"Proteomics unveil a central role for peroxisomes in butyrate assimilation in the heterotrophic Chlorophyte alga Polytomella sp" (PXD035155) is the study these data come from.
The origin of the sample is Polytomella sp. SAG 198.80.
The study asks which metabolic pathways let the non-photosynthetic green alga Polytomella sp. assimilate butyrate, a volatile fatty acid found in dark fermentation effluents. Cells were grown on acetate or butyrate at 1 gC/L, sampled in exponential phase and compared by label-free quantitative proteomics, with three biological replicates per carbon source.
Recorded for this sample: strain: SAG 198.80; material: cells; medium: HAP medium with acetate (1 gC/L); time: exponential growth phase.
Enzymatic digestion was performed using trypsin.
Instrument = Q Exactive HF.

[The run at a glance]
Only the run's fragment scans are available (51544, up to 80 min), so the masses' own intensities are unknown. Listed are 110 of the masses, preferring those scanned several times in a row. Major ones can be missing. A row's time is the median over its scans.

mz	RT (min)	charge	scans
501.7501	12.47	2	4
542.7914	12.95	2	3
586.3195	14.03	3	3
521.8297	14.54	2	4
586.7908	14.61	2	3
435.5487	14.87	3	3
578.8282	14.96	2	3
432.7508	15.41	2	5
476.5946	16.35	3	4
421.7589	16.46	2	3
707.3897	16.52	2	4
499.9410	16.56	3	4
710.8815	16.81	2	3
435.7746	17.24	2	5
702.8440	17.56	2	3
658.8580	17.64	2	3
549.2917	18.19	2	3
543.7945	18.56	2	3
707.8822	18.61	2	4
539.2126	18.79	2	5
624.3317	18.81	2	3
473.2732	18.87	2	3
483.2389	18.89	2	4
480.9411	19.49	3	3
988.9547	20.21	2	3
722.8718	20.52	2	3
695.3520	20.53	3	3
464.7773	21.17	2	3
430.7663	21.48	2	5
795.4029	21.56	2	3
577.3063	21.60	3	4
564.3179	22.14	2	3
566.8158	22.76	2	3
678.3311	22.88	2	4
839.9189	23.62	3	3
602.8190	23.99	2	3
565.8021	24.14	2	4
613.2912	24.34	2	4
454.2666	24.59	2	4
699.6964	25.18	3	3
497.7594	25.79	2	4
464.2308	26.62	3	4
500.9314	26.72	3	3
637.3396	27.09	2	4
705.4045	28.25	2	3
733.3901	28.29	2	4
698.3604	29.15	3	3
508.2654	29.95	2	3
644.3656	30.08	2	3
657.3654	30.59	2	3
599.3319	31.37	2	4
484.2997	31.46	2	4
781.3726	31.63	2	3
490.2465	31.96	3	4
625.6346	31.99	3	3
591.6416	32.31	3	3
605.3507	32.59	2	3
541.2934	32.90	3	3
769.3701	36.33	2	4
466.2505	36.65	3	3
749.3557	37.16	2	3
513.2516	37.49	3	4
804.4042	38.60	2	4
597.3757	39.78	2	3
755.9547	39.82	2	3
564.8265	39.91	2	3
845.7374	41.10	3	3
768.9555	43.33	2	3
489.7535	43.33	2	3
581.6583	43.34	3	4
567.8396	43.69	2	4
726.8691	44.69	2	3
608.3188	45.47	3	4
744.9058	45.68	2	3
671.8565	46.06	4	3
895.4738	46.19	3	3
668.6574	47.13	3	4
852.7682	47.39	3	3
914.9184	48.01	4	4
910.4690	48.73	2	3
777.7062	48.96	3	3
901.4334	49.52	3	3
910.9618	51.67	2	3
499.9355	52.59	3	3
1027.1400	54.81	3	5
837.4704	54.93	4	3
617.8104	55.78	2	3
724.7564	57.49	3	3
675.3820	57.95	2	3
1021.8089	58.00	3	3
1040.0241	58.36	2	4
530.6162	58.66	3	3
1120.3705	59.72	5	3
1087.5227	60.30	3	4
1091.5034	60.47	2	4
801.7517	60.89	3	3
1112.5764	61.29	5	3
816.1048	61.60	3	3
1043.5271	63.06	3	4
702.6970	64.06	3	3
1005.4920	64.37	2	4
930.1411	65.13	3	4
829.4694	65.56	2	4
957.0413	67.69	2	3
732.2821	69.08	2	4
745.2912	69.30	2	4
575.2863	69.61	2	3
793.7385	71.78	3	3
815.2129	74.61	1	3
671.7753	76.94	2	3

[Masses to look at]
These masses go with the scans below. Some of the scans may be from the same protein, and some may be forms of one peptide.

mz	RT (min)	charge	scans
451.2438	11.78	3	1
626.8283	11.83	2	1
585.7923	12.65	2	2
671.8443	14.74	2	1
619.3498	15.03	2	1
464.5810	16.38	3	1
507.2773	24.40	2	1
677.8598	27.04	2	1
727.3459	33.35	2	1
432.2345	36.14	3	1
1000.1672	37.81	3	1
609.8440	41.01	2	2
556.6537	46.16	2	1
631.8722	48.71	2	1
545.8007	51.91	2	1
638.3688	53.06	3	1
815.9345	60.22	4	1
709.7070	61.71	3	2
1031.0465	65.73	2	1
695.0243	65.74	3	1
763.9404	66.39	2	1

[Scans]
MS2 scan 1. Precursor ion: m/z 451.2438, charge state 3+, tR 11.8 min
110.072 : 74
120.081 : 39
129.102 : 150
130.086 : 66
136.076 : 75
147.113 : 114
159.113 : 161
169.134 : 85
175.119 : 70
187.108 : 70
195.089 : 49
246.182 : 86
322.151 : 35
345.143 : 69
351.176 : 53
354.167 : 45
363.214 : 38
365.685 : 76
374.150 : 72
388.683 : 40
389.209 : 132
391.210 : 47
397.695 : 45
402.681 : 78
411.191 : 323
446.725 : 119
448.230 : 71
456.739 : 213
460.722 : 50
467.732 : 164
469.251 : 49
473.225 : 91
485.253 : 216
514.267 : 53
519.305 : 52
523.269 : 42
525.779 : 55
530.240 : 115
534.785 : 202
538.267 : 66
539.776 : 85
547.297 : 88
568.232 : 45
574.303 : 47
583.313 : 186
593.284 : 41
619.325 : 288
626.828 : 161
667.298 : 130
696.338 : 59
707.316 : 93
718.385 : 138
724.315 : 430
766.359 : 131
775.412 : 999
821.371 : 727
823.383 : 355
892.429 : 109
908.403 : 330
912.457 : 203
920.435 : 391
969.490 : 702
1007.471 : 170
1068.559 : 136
Labelled peaks: 147.113 is y1 +K | 246.182 is y2 +V | 619.325 is y5 +C[+57.0215]NV | 718.385 is y6 +V | 775.412 is y7 +G | 456.739 is y8++ +H | 969.490 is y9 +G | 485.253 is y9++ | 1068.559 is y10 +V | 534.785 is y10++ | 583.313 is y11++ +P | 389.209 is y11+++ | 626.828 is y12++ +S | 187.108 is b2 +VS | 1007.471 is b10 | 129.102 is y1-H2O | 130.086 is y1-NH3 | 448.230 is y8-NH3++ | 159.113 is a2 | 195.089 is int(GH) | 351.176 is int(VGHG) | 374.150 is int(VC[+57.0215]N) | 391.210 is int(PVGH) | 547.297 is int(PVGHGV) | 110.072 is Imm-H
Putative peptide: VSPVGHGVC[+57.0215]NVVK [high]
Source protein: Plastid triose phosphate/phosphate translocator (A6XGR6, Polytomella parva)

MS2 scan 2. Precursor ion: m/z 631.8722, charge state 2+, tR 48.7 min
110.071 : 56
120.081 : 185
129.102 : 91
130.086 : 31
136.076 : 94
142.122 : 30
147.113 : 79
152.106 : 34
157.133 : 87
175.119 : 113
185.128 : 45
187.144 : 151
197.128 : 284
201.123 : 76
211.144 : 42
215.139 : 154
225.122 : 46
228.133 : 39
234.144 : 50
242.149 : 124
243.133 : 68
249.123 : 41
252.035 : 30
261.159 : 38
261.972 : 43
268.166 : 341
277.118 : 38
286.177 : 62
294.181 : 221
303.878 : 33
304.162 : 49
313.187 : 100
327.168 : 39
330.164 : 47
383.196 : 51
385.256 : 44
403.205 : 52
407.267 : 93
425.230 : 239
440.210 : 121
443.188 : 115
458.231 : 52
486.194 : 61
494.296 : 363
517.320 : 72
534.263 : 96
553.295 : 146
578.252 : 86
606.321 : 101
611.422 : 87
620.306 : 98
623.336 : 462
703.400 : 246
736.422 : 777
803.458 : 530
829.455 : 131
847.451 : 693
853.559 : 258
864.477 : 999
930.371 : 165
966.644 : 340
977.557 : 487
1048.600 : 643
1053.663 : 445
Labelled peaks: 147.113 is y1 +K | 294.181 is y2 +F | 407.267 is y3 +I | 494.296 is y4 +S | 623.336 is y5 +E | 736.422 is y6 +I | 864.477 is y7 +Q | 977.557 is y8 +I | 1048.600 is y9 +A | 215.139 is b2 +LT | 286.177 is b3 +A | 129.102 is y1-H2O | 130.086 is y1-NH3 | 847.451 is y7-NH3 | 197.128 is b2-H2O | 268.166 is b3-H2O | 187.144 is a2 | 157.133 is int(AI-CO) | 185.128 is int(AI) | 201.123 is int(SI) | 225.122 is int(IE-H2O) | 242.149 is int(IQ) | 243.133 is int(IE) | 261.159 is int(IF) | 313.187 is int(AIQ) | 330.164 is int(IES) | 120.081 is Imm-F
Putative peptide: LTAIQIESIFK [high]
Source protein: Uncharacterized protein (PPAR00522_LOCUS7560, A0A7S0UX95, Polytomella parva)

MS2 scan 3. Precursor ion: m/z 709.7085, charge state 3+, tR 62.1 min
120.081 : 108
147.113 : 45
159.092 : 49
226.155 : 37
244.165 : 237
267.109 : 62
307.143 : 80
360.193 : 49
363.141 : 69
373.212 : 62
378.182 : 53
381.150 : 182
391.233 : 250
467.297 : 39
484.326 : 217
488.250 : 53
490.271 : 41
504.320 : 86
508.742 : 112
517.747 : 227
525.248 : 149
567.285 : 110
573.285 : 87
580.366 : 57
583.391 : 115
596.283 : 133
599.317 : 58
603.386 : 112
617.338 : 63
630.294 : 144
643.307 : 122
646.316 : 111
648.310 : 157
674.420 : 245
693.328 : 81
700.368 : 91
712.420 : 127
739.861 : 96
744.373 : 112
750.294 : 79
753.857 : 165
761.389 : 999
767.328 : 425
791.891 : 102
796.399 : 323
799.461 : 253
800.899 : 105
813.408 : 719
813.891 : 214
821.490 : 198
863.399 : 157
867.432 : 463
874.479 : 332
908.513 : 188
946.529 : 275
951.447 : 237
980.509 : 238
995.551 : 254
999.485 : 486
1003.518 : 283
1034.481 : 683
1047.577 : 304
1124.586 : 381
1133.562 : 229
Labelled peaks: 147.113 is y1 +K | 244.165 is y2 +P | 391.233 is y3 +F | 504.320 is y4 +L | 603.386 is y5 +V | 674.420 is y6 +A | 821.490 is y7 +F | 908.513 is y8 +S | 995.551 is y9 +S | 1124.586 is y10 +E | 267.109 is b2 +EH | 381.150 is b3 +N | 648.310 is b6 +PIG | 761.389 is b7 +L | 874.479 is b8 +L | 1003.518 is b9 +E | 226.155 is y2-H2O | 363.141 is b3-H2O | 573.285 is b5-H2O | 630.294 is b6-H2O | 744.373 is b7-NH3 | 753.857 is b14-H2O++ | 120.081 is Imm-F
Putative peptide: EHNPIGLLEESSFAVLFPK [high]
Source protein: KRR1 small subunit processome component (PPAR00522_LOCUS1921, A0A7S0UKS7, Polytomella parva)

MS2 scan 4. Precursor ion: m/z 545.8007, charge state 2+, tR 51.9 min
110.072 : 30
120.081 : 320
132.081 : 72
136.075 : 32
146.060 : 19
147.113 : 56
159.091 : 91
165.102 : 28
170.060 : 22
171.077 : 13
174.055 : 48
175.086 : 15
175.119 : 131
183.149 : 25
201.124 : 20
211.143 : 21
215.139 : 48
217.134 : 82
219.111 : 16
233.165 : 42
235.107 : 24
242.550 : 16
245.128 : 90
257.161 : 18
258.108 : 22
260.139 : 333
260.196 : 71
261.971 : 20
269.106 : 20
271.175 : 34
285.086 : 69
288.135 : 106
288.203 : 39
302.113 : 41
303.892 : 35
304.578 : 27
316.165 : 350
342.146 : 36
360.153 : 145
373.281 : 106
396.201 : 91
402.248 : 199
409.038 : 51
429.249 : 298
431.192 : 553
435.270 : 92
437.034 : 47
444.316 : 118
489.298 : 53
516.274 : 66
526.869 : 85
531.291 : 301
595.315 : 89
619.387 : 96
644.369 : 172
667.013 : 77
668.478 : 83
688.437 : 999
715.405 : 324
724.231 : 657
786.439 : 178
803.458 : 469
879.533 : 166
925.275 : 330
Labelled peaks: 147.113 is y1 +K | 260.196 is y2 +I | 373.281 is y3 +I | 444.316 is y4 +A | 688.437 is y6 +PF | 803.458 is y7 +D | 288.135 is b2 +TW | 786.439 is y7-NH3 | 260.139 is a2 | 316.165 is int(PFA) | 360.153 is int(DPF) | 429.249 is int(PFAI) | 431.192 is int(DPFA) | 120.081 is Imm-F | 159.091 is Imm-W
Putative peptide: TWDPFAIIK [high]
Source protein: KRR1 small subunit processome component (PPAR00522_LOCUS1921, A0A7S0UKS7, Polytomella parva)

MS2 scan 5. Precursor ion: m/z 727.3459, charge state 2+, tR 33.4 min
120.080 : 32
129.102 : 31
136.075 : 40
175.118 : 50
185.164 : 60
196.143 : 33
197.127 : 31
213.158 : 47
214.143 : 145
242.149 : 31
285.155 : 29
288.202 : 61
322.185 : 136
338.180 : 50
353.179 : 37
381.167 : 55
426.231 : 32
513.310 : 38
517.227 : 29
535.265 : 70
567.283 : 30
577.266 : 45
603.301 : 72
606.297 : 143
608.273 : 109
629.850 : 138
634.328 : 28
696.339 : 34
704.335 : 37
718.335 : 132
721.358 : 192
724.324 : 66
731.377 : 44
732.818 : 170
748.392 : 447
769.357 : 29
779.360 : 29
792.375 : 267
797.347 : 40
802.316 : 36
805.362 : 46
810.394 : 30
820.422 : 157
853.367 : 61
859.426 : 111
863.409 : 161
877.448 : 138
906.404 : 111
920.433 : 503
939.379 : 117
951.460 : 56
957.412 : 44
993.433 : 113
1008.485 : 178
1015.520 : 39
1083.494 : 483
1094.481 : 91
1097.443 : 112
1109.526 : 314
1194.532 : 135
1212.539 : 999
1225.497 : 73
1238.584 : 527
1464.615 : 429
Labelled peaks: 175.118 is y1 +R | 535.265 is y5 | 606.297 is y6 +A | 792.375 is y7 +W | 863.409 is y8 +A | 920.433 is y9 +G | 1083.494 is y10 +Y | 1212.539 is y11 +E | 242.149 is b2 +QI | 1194.532 is y11-H2O | 353.179 is b3-H2O | 517.227 is b4-NH3 | 718.335 is precursor-H2O++ | 136.075 is Imm-Y
Putative peptide: QIEYGAWAMAASR [high]
Source protein: Uncharacterized protein (PPAR00522_LOCUS21968, A0A7S0VWS2, Polytomella parva)

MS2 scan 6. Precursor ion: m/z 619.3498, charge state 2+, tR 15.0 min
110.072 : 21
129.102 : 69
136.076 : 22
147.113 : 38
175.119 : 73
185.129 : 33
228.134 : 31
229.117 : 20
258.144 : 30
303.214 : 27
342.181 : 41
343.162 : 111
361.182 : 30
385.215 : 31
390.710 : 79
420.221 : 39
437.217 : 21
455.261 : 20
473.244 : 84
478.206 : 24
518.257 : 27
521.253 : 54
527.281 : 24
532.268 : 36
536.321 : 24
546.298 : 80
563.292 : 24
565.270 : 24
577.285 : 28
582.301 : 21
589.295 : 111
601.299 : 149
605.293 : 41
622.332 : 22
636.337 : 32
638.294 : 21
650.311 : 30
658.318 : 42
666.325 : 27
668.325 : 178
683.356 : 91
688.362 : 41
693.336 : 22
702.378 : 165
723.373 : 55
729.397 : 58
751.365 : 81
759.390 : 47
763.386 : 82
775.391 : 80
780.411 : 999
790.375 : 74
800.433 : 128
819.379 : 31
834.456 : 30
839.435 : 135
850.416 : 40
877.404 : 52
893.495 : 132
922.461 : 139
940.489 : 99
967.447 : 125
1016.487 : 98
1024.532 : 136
Labelled peaks: 147.113 is y1 +K | 518.257 is y4 +DQQ | 589.295 is y5 +A | 702.378 is y6 +L | 839.435 is y7 +H | 420.221 is y7++ | 940.489 is y8 +T | 527.281 is y9++ +L | 185.129 is b2 +LA | 536.321 is b5 +LTH | 546.298 is b10++ | 129.102 is y1-H2O | 258.144 is y2-NH3 | 437.217 is int(HLAD) | 110.072 is Imm-H
Putative peptide: LALTHLADQQK [high]
Source protein: Uncharacterized protein (PPAR00522_LOCUS1471, A0A7S0Y7V1, Polytomella parva)

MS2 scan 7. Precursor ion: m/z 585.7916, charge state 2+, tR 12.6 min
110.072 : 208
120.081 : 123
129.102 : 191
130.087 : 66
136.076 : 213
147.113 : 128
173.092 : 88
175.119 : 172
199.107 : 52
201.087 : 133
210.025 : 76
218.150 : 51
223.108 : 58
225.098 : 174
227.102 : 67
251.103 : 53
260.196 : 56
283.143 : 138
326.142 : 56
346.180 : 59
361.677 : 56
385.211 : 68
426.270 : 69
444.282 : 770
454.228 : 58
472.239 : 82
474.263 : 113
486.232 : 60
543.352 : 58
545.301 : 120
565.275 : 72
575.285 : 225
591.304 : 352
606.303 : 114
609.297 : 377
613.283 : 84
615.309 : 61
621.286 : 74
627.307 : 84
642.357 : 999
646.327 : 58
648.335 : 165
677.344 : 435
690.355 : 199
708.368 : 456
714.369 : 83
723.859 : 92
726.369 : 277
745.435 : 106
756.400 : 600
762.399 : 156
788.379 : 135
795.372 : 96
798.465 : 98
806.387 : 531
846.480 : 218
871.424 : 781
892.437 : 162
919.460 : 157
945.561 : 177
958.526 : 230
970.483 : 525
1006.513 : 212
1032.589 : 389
Labelled peaks: 175.119 is y1 +R | 474.263 is y4 +AID | 545.301 is y5 +A | 642.357 is y6 +P | 756.400 is y7 +N | 871.424 is y8 +D | 970.483 is y9 +V | 201.087 is b2 +AE | 173.092 is a2
Putative peptide: AEVDNPAAIDR [high]
Source protein: Uncharacterized protein (PPAR00522_LOCUS21968, A0A7S0VWS2, Polytomella parva)

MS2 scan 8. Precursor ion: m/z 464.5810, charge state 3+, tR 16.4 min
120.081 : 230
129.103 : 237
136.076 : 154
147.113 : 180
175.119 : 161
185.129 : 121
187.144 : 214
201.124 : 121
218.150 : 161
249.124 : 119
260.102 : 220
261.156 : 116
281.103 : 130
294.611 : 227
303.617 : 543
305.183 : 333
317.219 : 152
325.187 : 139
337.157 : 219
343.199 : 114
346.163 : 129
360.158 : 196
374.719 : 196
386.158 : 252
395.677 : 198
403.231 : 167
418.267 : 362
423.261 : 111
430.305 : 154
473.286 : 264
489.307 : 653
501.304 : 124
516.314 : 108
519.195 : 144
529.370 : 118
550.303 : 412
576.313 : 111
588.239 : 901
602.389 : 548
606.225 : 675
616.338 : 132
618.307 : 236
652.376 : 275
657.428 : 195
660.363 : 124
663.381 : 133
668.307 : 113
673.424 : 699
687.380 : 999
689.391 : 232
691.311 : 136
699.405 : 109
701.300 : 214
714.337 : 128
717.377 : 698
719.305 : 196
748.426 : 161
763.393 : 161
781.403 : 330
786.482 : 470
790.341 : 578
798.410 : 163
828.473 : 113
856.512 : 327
Labelled peaks: 147.113 is y1 +K | 218.150 is y2 +A | 305.183 is y3 +S | 418.267 is y4 +L | 489.307 is y5 +A | 602.389 is y6 +L | 673.424 is y7 +A | 519.195 is b4 | 260.102 is b4++ | 606.225 is b5 +S | 303.617 is b5++ | 719.305 is b6 +L | 360.158 is b6++ | 790.341 is b7 +A | 395.677 is b7++ | 129.103 is y1-H2O | 201.124 is y2-NH3 | 856.512 is y9-NH3 | 386.158 is b3-H2O | 294.611 is b5-H2O++ | 701.300 is b6-H2O | 185.129 is int(LA) | 343.199 is int(ALSA)
Putative peptide: HEHDSLALALSAK [high]
Source protein: Uncharacterized protein (PPAR00522_LOCUS21968, A0A7S0VWS2, Polytomella parva)

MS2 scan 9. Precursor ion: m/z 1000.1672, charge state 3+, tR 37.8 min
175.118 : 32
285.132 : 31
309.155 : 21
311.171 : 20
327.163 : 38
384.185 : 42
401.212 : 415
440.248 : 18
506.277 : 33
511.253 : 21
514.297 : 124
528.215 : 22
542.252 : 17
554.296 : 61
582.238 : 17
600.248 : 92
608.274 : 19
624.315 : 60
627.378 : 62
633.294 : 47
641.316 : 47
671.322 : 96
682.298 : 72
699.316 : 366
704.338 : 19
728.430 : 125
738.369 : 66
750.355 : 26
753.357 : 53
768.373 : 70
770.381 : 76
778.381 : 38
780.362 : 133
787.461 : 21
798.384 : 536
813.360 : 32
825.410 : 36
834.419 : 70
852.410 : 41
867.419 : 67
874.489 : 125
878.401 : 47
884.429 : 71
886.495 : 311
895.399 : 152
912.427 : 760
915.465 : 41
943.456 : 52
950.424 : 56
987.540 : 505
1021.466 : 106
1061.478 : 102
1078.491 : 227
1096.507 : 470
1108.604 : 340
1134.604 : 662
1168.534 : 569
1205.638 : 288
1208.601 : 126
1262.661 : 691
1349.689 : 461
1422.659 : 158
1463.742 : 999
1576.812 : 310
Labelled peaks: 175.118 is y1 +R | 401.212 is y3 +PE | 514.297 is y4 +I | 627.378 is y5 +L | 728.430 is y6 +T | 886.495 is y8 +SA | 987.540 is y9 +T | 1134.604 is y10 +F | 1205.638 is y11 +A | 1262.661 is y12 +G | 1349.689 is y13 +S | 1463.742 is y14 +N | 1576.812 is y15 +L | 285.132 is b2 +HF | 600.248 is b5 +NSN | 699.316 is b6 +V | 798.384 is b7 +V | 912.427 is b8 +N | 1096.507 is b10 +PS | 1422.659 is b13 +PTQ | 768.373 is b14++ +L | 825.410 is b15++ +N | 384.185 is y3-NH3 | 582.238 is b5-H2O | 682.298 is b6-NH3 | 780.362 is b7-H2O | 895.399 is b8-NH3 | 1078.491 is b10-H2O | 671.322 is a6 | 884.429 is a8 | 309.155 is int(PTQ-H2O) | 311.171 is int(VNP) | 327.163 is int(PTQ) | 440.248 is int(PTQL) | 641.316 is int(PTQLNS)
Putative peptide: HFNSNVVNPSPTQLNSGAFTSATLIPER [high]
Source protein: Uncharacterized protein (PPAR00522_LOCUS21968, A0A7S0VWS2, Polytomella parva)

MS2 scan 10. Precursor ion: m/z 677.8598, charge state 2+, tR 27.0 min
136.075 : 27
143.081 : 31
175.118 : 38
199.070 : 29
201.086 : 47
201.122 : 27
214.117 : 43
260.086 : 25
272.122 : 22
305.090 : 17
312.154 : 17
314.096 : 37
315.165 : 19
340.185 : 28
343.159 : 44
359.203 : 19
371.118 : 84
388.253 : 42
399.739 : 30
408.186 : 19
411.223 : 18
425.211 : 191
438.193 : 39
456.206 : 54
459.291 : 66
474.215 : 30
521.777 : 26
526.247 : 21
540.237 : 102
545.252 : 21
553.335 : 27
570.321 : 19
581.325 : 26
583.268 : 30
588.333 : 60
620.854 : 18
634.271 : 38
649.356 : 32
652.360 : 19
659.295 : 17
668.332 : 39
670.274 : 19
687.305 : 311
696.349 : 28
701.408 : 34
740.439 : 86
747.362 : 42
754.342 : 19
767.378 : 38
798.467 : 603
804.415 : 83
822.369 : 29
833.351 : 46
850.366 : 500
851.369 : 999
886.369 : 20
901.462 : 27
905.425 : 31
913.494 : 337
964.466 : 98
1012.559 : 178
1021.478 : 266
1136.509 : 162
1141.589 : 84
Labelled peaks: 388.253 is y4 | 459.291 is y5 +A | 588.333 is y6 +E | 701.408 is y7 +L | 798.467 is y8 +P | 399.739 is y8++ | 913.494 is y9 +D | 1012.559 is y10 +V | 1141.589 is y11 +E | 143.081 is b2 +AA | 214.117 is b3 +A | 343.159 is b4 +E | 767.378 is b8 | 201.122 is y2-NH3 | 570.321 is y6-H2O | 315.165 is a4 | 272.122 is int(AAE) | 312.154 is int(VDP) | 340.185 is int(PLE) | 411.223 is int(PLEA) | 581.325 is int(PLEAGL)
Putative peptide: AAAEVDPLEAGLAK [high]
Source protein: Plastid triose phosphate/phosphate translocator (A6XGR6, Polytomella parva)

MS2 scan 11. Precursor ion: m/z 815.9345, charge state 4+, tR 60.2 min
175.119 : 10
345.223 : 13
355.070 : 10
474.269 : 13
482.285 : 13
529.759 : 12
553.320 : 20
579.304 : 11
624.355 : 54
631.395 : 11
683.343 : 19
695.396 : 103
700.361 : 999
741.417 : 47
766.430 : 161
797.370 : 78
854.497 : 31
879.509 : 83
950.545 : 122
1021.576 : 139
Labelled peaks: 175.119 is y1 +R | 482.285 is y4 +AVH | 553.320 is y5 +A | 624.355 is y6 +A | 695.396 is y7 +A | 766.430 is y8 +A | 879.509 is y9 +L | 950.545 is y10 +A | 1021.576 is y11 +A | 631.395 is int(PLLHGL)
Putative peptide: SSTM[+15.9949]VTPLLHGLPM[+15.9949]ASLSAAELAALAAAAAVHR [fairly high]
Source protein: Uncharacterized protein (PPAR00522_LOCUS21968, A0A7S0VWS2, Polytomella parva)

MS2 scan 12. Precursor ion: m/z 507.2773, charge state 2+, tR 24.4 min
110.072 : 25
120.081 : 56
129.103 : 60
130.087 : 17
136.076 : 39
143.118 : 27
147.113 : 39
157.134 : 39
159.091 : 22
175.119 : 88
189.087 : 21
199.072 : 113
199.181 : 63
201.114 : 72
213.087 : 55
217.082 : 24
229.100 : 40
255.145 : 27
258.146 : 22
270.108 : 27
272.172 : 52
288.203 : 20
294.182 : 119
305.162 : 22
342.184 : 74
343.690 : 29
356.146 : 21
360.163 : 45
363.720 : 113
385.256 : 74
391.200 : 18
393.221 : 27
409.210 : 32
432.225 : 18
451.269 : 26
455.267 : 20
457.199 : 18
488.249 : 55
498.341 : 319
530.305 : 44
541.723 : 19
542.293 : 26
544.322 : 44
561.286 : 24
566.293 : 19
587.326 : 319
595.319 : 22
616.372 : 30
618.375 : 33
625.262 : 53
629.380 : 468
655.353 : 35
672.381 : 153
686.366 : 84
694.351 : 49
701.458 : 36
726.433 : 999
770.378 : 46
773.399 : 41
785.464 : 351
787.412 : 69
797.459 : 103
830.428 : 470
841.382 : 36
Labelled peaks: 175.119 is y1 +R | 272.172 is y2 +P | 385.256 is y3 +I | 498.341 is y4 +I | 629.380 is y5 +M | 726.433 is y6 +P | 363.720 is y6++ | 217.082 is b2 +DT | 255.145 is y2-NH3 | 199.072 is b2-H2O | 270.108 is b3-H2O | 189.087 is a2 | 229.100 is int(PM) | 342.184 is int(PMI) | 455.267 is int(PMII)
Putative peptide: DTAPMIIPR [high]
Source protein: Uncharacterized protein (PPAR00522_LOCUS21968, A0A7S0VWS2, Polytomella parva)

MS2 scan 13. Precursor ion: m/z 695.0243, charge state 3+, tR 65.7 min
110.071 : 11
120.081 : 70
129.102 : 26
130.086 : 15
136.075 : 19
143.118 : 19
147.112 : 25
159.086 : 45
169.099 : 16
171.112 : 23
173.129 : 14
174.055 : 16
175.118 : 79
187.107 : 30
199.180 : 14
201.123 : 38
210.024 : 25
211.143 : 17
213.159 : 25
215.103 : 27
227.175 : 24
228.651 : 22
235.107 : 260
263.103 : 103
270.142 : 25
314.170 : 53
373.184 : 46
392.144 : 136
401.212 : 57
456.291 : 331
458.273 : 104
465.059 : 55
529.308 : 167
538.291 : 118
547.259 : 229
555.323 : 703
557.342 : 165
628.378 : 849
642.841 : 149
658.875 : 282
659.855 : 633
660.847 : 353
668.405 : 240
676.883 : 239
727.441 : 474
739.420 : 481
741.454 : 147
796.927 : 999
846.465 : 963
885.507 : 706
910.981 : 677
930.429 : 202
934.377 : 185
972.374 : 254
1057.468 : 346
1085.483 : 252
Labelled peaks: 175.118 is y1 +R | 456.291 is y4 +PAL | 228.651 is y4++ | 557.342 is y5 +T | 628.378 is y6 +A | 727.441 is y7 +V | 885.507 is y9 +SA | 796.927 is y16++ | 846.465 is y17++ +V | 910.981 is y18++ +E | 263.103 is b2 +DF | 392.144 is b3 +E | 972.374 is b9 | 1085.483 is b10 +I | 235.107 is a2 | 143.118 is int(IG-CO) | 171.112 is int(IG) | 173.129 is int(SI-CO) | 199.180 is int(IL-CO) | 201.123 is int(SI) | 227.175 is int(IL) | 270.142 is int(ATP) | 120.081 is Imm-F
Putative peptide: DFEVDSIGSILSAVATPALR with a sodium ion in place of a proton (+21.982 Da) (unlocalised) [fairly high]
Source protein: Uncharacterized protein (PPAR00522_LOCUS21968, A0A7S0VWS2, Polytomella parva)

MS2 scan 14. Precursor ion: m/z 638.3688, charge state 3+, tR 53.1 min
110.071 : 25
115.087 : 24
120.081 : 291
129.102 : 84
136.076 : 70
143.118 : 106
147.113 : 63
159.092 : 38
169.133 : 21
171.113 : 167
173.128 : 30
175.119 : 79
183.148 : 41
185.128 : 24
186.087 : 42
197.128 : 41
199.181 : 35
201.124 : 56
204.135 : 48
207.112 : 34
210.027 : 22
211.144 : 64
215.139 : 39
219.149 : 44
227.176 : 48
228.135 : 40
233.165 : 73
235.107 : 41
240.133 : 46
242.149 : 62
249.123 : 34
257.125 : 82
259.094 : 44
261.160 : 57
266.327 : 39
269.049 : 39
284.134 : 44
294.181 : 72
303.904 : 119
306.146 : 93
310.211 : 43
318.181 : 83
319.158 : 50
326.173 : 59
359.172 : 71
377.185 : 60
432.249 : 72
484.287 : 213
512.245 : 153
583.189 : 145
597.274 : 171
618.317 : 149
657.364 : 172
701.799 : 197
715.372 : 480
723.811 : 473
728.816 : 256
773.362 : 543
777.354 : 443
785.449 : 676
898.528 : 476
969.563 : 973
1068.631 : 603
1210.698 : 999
Labelled peaks: 147.113 is y1 +K | 484.287 is y4 +HTV | 785.449 is y7 +SLT | 898.528 is y8 +I | 969.563 is y9 +A | 1068.631 is y10 +V | 1210.698 is y12 +AA | 171.113 is b2 +VA | 242.149 is b3 +A | 129.102 is y1-H2O | 143.118 is a2 | 173.128 is int(IS-CO) | 185.128 is int(AI) | 186.087 is int(AN) | 197.128 is int(LT-H2O) | 201.124 is int(IS) | 207.112 is int(SF-CO) | 215.139 is int(LT) | 228.135 is int(NI) | 235.107 is int(SF) | 257.125 is int(AAN) | 306.146 is int(SFA) | 110.071 is Imm-H | 120.081 is Imm-F
Putative peptide: VAANISFAAVAISLTHTVK [high]
Source protein: Plastid triose phosphate/phosphate translocator (A6XGR6, Polytomella parva)

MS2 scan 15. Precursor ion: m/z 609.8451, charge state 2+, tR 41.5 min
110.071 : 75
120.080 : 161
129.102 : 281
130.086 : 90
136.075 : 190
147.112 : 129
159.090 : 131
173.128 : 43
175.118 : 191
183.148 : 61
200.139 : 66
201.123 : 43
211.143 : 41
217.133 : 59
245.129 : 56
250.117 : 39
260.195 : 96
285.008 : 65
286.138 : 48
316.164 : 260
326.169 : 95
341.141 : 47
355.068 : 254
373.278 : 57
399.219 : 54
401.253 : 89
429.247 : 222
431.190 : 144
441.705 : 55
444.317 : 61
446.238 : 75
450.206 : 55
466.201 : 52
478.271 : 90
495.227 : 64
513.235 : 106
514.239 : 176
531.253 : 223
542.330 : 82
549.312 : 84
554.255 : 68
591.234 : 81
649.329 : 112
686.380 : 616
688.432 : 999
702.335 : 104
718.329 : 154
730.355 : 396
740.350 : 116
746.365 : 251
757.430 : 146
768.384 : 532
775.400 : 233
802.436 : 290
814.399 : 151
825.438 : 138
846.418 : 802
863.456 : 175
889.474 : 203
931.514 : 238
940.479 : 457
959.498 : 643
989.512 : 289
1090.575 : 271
Compared with scan 4, this peptide measures about 128.09 Da heavier. Shared peaks include that scan's y1, y2, y3, y4 and y6.
Labelled peaks: 147.112 is y1 +K | 260.195 is y2 +I | 373.278 is y3 +I | 444.317 is y4 +A | 688.432 is y6 +PF | 1090.575 is y9 +TWD | 531.253 is b4 | 846.418 is b7 +PFA | 959.498 is b8 +I | 129.102 is y1-H2O | 130.086 is y1-NH3 | 513.235 is b4-H2O | 316.164 is int(PFA) | 429.247 is int(PFAI) | 431.190 is int(DPFA) | 542.330 is int(PFAII) | 120.080 is Imm-F | 159.090 is Imm-W
Putative peptide: KTWDPFAIIK [high]
Source protein: KRR1 small subunit processome component (PPAR00522_LOCUS1921, A0A7S0UKS7, Polytomella parva)

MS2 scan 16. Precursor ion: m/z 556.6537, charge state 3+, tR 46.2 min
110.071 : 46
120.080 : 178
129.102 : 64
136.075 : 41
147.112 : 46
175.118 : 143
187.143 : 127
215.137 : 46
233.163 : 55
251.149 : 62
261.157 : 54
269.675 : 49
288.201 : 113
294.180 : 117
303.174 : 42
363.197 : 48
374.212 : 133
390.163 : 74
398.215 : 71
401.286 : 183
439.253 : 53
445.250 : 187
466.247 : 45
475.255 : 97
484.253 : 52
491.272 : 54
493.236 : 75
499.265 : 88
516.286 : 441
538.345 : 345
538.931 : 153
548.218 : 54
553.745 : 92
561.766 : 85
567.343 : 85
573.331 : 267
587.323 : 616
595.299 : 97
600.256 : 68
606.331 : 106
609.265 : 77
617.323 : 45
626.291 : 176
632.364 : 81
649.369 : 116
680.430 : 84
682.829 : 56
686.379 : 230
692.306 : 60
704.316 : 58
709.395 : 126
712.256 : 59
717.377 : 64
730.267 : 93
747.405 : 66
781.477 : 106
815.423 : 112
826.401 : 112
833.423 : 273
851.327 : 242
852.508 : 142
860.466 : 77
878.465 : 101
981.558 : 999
Labelled peaks: 175.118 is y1 +R | 303.174 is y3 +GA | 374.212 is y4 +A | 445.250 is y5 +A | 516.286 is y6 +A | 587.323 is y7 +A | 567.343 is b5 | 680.430 is b6 +L | 781.477 is b7 +T | 852.508 is b8 +A | 981.558 is b9 +E | 499.265 is y6-NH3 | 439.253 is int(PLDL)
Putative peptide: KPLDLLTAEVAAAAGAR at M+1 [high]
Source protein: Uncharacterized protein (PPAR00522_LOCUS7560, A0A7S0UX95, Polytomella parva)

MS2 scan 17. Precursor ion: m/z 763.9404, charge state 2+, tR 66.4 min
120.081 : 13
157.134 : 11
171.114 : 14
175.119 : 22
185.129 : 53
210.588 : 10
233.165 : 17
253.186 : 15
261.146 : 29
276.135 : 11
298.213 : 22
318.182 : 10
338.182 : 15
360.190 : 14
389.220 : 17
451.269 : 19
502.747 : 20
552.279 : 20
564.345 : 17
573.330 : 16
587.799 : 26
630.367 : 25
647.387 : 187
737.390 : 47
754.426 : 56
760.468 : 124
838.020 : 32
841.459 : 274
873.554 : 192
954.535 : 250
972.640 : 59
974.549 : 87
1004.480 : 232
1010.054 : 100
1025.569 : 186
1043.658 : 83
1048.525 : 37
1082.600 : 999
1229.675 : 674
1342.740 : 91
Labelled peaks: no assignments
Putative peptide: no confident match

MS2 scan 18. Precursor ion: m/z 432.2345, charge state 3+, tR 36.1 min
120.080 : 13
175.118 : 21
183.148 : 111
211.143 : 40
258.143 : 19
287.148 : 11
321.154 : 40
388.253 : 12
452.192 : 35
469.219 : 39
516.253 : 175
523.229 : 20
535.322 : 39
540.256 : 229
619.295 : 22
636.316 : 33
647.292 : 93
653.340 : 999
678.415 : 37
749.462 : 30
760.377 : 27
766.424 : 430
Labelled peaks: 388.253 is y3 +LQK | 535.322 is y4 +F | 516.253 is b4 | 647.292 is b5 +M | 760.377 is b6 +L | 258.143 is y2-NH3 | 287.148 is b2-NH3 | 619.295 is a5 | 120.080 is Imm-F
Putative peptide: FRPDMLFLQK [fairly high]
Source protein: Uncharacterized protein (PPAR00522_LOCUS1471, A0A7S0Y7V1, Polytomella parva)

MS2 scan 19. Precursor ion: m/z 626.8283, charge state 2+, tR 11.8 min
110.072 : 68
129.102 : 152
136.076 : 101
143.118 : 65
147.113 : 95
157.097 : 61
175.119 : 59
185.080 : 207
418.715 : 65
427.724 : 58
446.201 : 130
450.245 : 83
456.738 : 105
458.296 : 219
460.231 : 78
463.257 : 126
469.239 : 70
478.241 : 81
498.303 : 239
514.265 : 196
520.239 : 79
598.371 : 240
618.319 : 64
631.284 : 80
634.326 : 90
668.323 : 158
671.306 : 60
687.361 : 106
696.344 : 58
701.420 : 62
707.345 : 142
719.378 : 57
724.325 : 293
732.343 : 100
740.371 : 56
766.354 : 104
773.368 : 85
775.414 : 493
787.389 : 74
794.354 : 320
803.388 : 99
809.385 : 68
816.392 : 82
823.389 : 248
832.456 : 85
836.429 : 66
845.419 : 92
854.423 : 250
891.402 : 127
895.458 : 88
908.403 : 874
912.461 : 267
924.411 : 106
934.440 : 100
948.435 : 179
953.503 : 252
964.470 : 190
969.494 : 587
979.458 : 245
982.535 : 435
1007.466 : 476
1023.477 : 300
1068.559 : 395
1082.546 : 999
Against scan 1, the neutral mass is about 99.07 Da lighter. Shared peaks include scan 1's y1, y7, y8++, y9 and y10. Moved by the same mass: scan 1's b10 to 908.403 (b9 here).
Labelled peaks: 147.113 is y1 +K | 775.414 is y7 | 912.461 is y8 +H | 456.738 is y8++ | 969.494 is y9 +G | 1068.559 is y10 +V | 478.241 is b5 | 634.326 is b7 +GV | 794.354 is b8 +C[+57.0215] | 908.403 is b9 +N | 1007.466 is b10 +V | 129.102 is y1-H2O | 895.458 is y8-NH3 | 460.231 is b5-H2O | 157.097 is a2 | 450.245 is a5 | 618.319 is precursor-NH3++ | 110.072 is Imm-H
Putative peptide: SPVGHGVC[+57.0215]NVVK [high]
Source protein: Plastid triose phosphate/phosphate translocator (A6XGR6, Polytomella parva)

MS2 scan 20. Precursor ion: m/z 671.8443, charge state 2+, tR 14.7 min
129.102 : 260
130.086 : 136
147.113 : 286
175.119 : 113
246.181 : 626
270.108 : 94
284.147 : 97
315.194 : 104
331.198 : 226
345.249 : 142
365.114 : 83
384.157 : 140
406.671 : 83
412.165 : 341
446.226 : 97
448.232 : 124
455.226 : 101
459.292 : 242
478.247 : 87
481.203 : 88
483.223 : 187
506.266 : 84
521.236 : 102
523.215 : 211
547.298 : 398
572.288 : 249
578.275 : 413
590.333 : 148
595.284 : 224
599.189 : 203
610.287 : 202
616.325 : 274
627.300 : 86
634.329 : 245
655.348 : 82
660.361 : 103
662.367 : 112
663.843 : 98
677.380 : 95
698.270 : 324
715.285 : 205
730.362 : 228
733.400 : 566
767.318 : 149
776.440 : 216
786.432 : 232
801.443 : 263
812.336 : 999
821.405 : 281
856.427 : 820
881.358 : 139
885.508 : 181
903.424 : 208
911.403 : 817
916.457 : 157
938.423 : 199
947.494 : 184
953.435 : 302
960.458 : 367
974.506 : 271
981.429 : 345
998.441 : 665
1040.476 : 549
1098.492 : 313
Against scan 1, the neutral mass is about 9.04 Da lighter. Recurring here: that scan's y1 and y2. Shifted by that mass: scan 1's b10 to 998.441, y5 to 610.287, y9 to 960.458.
Labelled peaks: 147.113 is y1 +K | 246.181 is y2 +V | 345.249 is y3 +V | 459.292 is y4 +N | 610.287 is y5 +C[+47.9847] | 960.458 is y9 | 634.329 is b7 | 733.400 is b8 +V | 998.441 is b10 +C[+47.9847]N | 129.102 is y1-H2O | 130.086 is y1-NH3 | 616.325 is b7-H2O | 365.114 is int(VC[+47.9847]N) | 448.232 is int(PVGHG) | 547.298 is int(PVGHGV)
Putative peptide: VSPVGHGVC[+47.9847]NVVK [fairly high]
Source protein: Plastid triose phosphate/phosphate translocator (A6XGR6, Polytomella parva)

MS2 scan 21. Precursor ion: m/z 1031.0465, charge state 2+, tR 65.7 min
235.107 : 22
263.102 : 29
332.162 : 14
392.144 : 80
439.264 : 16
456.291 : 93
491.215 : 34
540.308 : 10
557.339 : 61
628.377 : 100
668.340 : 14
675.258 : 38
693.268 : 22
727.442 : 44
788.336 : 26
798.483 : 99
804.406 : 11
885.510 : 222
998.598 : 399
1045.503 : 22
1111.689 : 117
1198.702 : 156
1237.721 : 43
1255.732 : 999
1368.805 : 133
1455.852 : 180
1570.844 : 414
Compared with scan 13, the neutral mass is about 21.97 Da lighter. The peaks in common include that scan's b2, b3, y4, y5, y6, y7 and y9.
Labelled peaks: 456.291 is y4 | 557.339 is y5 +T | 628.377 is y6 +A | 727.442 is y7 +V | 798.483 is y8 +A | 885.510 is y9 +S | 998.598 is y10 +L | 1111.689 is y11 +I | 1198.702 is y12 +S | 1255.732 is y13 +G | 1368.805 is y14 +I | 1455.852 is y15 +S | 263.102 is b2 +DF | 392.144 is b3 +E | 491.215 is b4 +V | 693.268 is b6 +DS | 439.264 is y4-NH3 | 540.308 is y5-NH3 | 1237.721 is y13-H2O | 675.258 is b6-H2O | 788.336 is b7-H2O | 235.107 is a2
Putative peptide: DFEVDSIGSILSAVATPALR [high]
Source protein: Uncharacterized protein (PPAR00522_LOCUS21968, A0A7S0VWS2, Polytomella parva)

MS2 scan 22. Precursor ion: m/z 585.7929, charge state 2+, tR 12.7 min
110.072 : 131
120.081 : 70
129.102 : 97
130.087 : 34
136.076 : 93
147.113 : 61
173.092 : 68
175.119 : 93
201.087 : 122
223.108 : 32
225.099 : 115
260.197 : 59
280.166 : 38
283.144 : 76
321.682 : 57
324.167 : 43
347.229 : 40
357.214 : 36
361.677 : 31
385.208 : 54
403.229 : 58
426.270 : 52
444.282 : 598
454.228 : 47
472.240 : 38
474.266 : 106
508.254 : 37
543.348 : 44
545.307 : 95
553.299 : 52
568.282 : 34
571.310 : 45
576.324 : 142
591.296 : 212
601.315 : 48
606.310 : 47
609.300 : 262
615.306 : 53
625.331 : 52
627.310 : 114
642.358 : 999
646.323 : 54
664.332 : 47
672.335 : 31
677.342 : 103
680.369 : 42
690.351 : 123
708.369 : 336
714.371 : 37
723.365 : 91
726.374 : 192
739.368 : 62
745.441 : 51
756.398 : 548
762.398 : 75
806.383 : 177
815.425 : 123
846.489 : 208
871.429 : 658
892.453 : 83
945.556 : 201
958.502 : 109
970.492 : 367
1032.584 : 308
The same precursor as scan 7 and at about the same time. The peaks in common include scan 7's b2, y1, y4, y5, y6, y7, y8 and y9.
Labelled peaks: 175.119 is y1 +R | 403.229 is y3 +ID | 474.266 is y4 +A | 545.307 is y5 +A | 642.358 is y6 +P | 321.682 is y6++ | 756.398 is y7 +N | 871.429 is y8 +D | 970.492 is y9 +V | 201.087 is b2 +AE | 625.331 is y6-NH3 | 739.368 is y7-NH3 | 173.092 is a2
Putative peptide: AEVDNPAAIDR [high]
Source protein: Uncharacterized protein (PPAR00522_LOCUS21968, A0A7S0VWS2, Polytomella parva)

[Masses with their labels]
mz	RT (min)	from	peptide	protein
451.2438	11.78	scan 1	VSPVGHGVC[+57.0215]NVVK	Plastid triose phosphate/phosphate translocator (A6XGR6)
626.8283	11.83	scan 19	SPVGHGVC[+57.0215]NVVK	Plastid triose phosphate/phosphate translocator (A6XGR6)
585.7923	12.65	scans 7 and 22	AEVDNPAAIDR	Uncharacterized protein (A0A7S0VWS2)
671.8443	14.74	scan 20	VSPVGHGVC[+47.9847]NVVK	Plastid triose phosphate/phosphate translocator (A6XGR6)
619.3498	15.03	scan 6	LALTHLADQQK	Uncharacterized protein (A0A7S0Y7V1)
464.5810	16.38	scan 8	HEHDSLALALSAK	Uncharacterized protein (A0A7S0VWS2)
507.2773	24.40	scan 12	DTAPMIIPR	Uncharacterized protein (A0A7S0VWS2)
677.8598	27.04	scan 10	AAAEVDPLEAGLAK	Plastid triose phosphate/phosphate translocator (A6XGR6)
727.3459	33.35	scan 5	QIEYGAWAMAASR	Uncharacterized protein (A0A7S0VWS2)
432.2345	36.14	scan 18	FRPDMLFLQK	Uncharacterized protein (A0A7S0Y7V1)
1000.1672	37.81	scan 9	HFNSNVVNPSPTQLNSGAFTSATLIPER	Uncharacterized protein (A0A7S0VWS2)
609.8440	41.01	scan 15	KTWDPFAIIK	KRR1 small subunit processome component (A0A7S0UKS7)
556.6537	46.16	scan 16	KPLDLLTAEVAAAAGAR at M+1	Uncharacterized protein (A0A7S0UX95)
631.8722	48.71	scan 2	LTAIQIESIFK	Uncharacterized protein (A0A7S0UX95)
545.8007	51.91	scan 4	TWDPFAIIK	KRR1 small subunit processome component (A0A7S0UKS7)
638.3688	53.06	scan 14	VAANISFAAVAISLTHTVK	Plastid triose phosphate/phosphate translocator (A6XGR6)
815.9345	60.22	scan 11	SSTM[+15.9949]VTPLLHGLPM[+15.9949]ASLSAAELAALAAAAAVHR	Uncharacterized protein (A0A7S0VWS2)
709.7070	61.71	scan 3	EHNPIGLLEESSFAVLFPK	KRR1 small subunit processome component (A0A7S0UKS7)
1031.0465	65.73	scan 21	DFEVDSIGSILSAVATPALR	Uncharacterized protein (A0A7S0VWS2)
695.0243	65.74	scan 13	DFEVDSIGSILSAVATPALR, carrying a sodium ion in place of a proton (+21.982 Da) at an undetermined site	Uncharacterized protein (A0A7S0VWS2)
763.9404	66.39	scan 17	unassigned	-

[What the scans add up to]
- Scans 1, 10, 14, 19 and 20: 4 peptides of Plastid triose phosphate/phosphate translocator (A6XGR6, Polytomella parva). These scans cover residues 64-77, 169-187 and 331-343 of its 387 residues.
- Scans 2 and 16: 2 peptides of Uncharacterized protein (PPAR00522_LOCUS7560, A0A7S0UX95, Polytomella parva). These scans cover residues 42-52 and 407-423 of its 524 residues.
- Scans 3, 4 and 15: 3 peptides of KRR1 small subunit processome component (PPAR00522_LOCUS1921, A0A7S0UKS7, Polytomella parva). These scans cover residues 43-61 and 101-110 of its 338 residues.
- Scans 5, 7, 8, 9, 11, 12, 13, 21 and 22: 7 peptides of Uncharacterized protein (PPAR00522_LOCUS21968, A0A7S0VWS2, Polytomella parva). These scans cover residues 156-181, 196-223, 297-307, 363-391 and 444-476 of its 527 residues.
- Scans 6 and 18: 2 peptides of Uncharacterized protein (PPAR00522_LOCUS1471, A0A7S0Y7V1, Polytomella parva). These scans cover residues 51-60 and 171-181 of its 183 residues.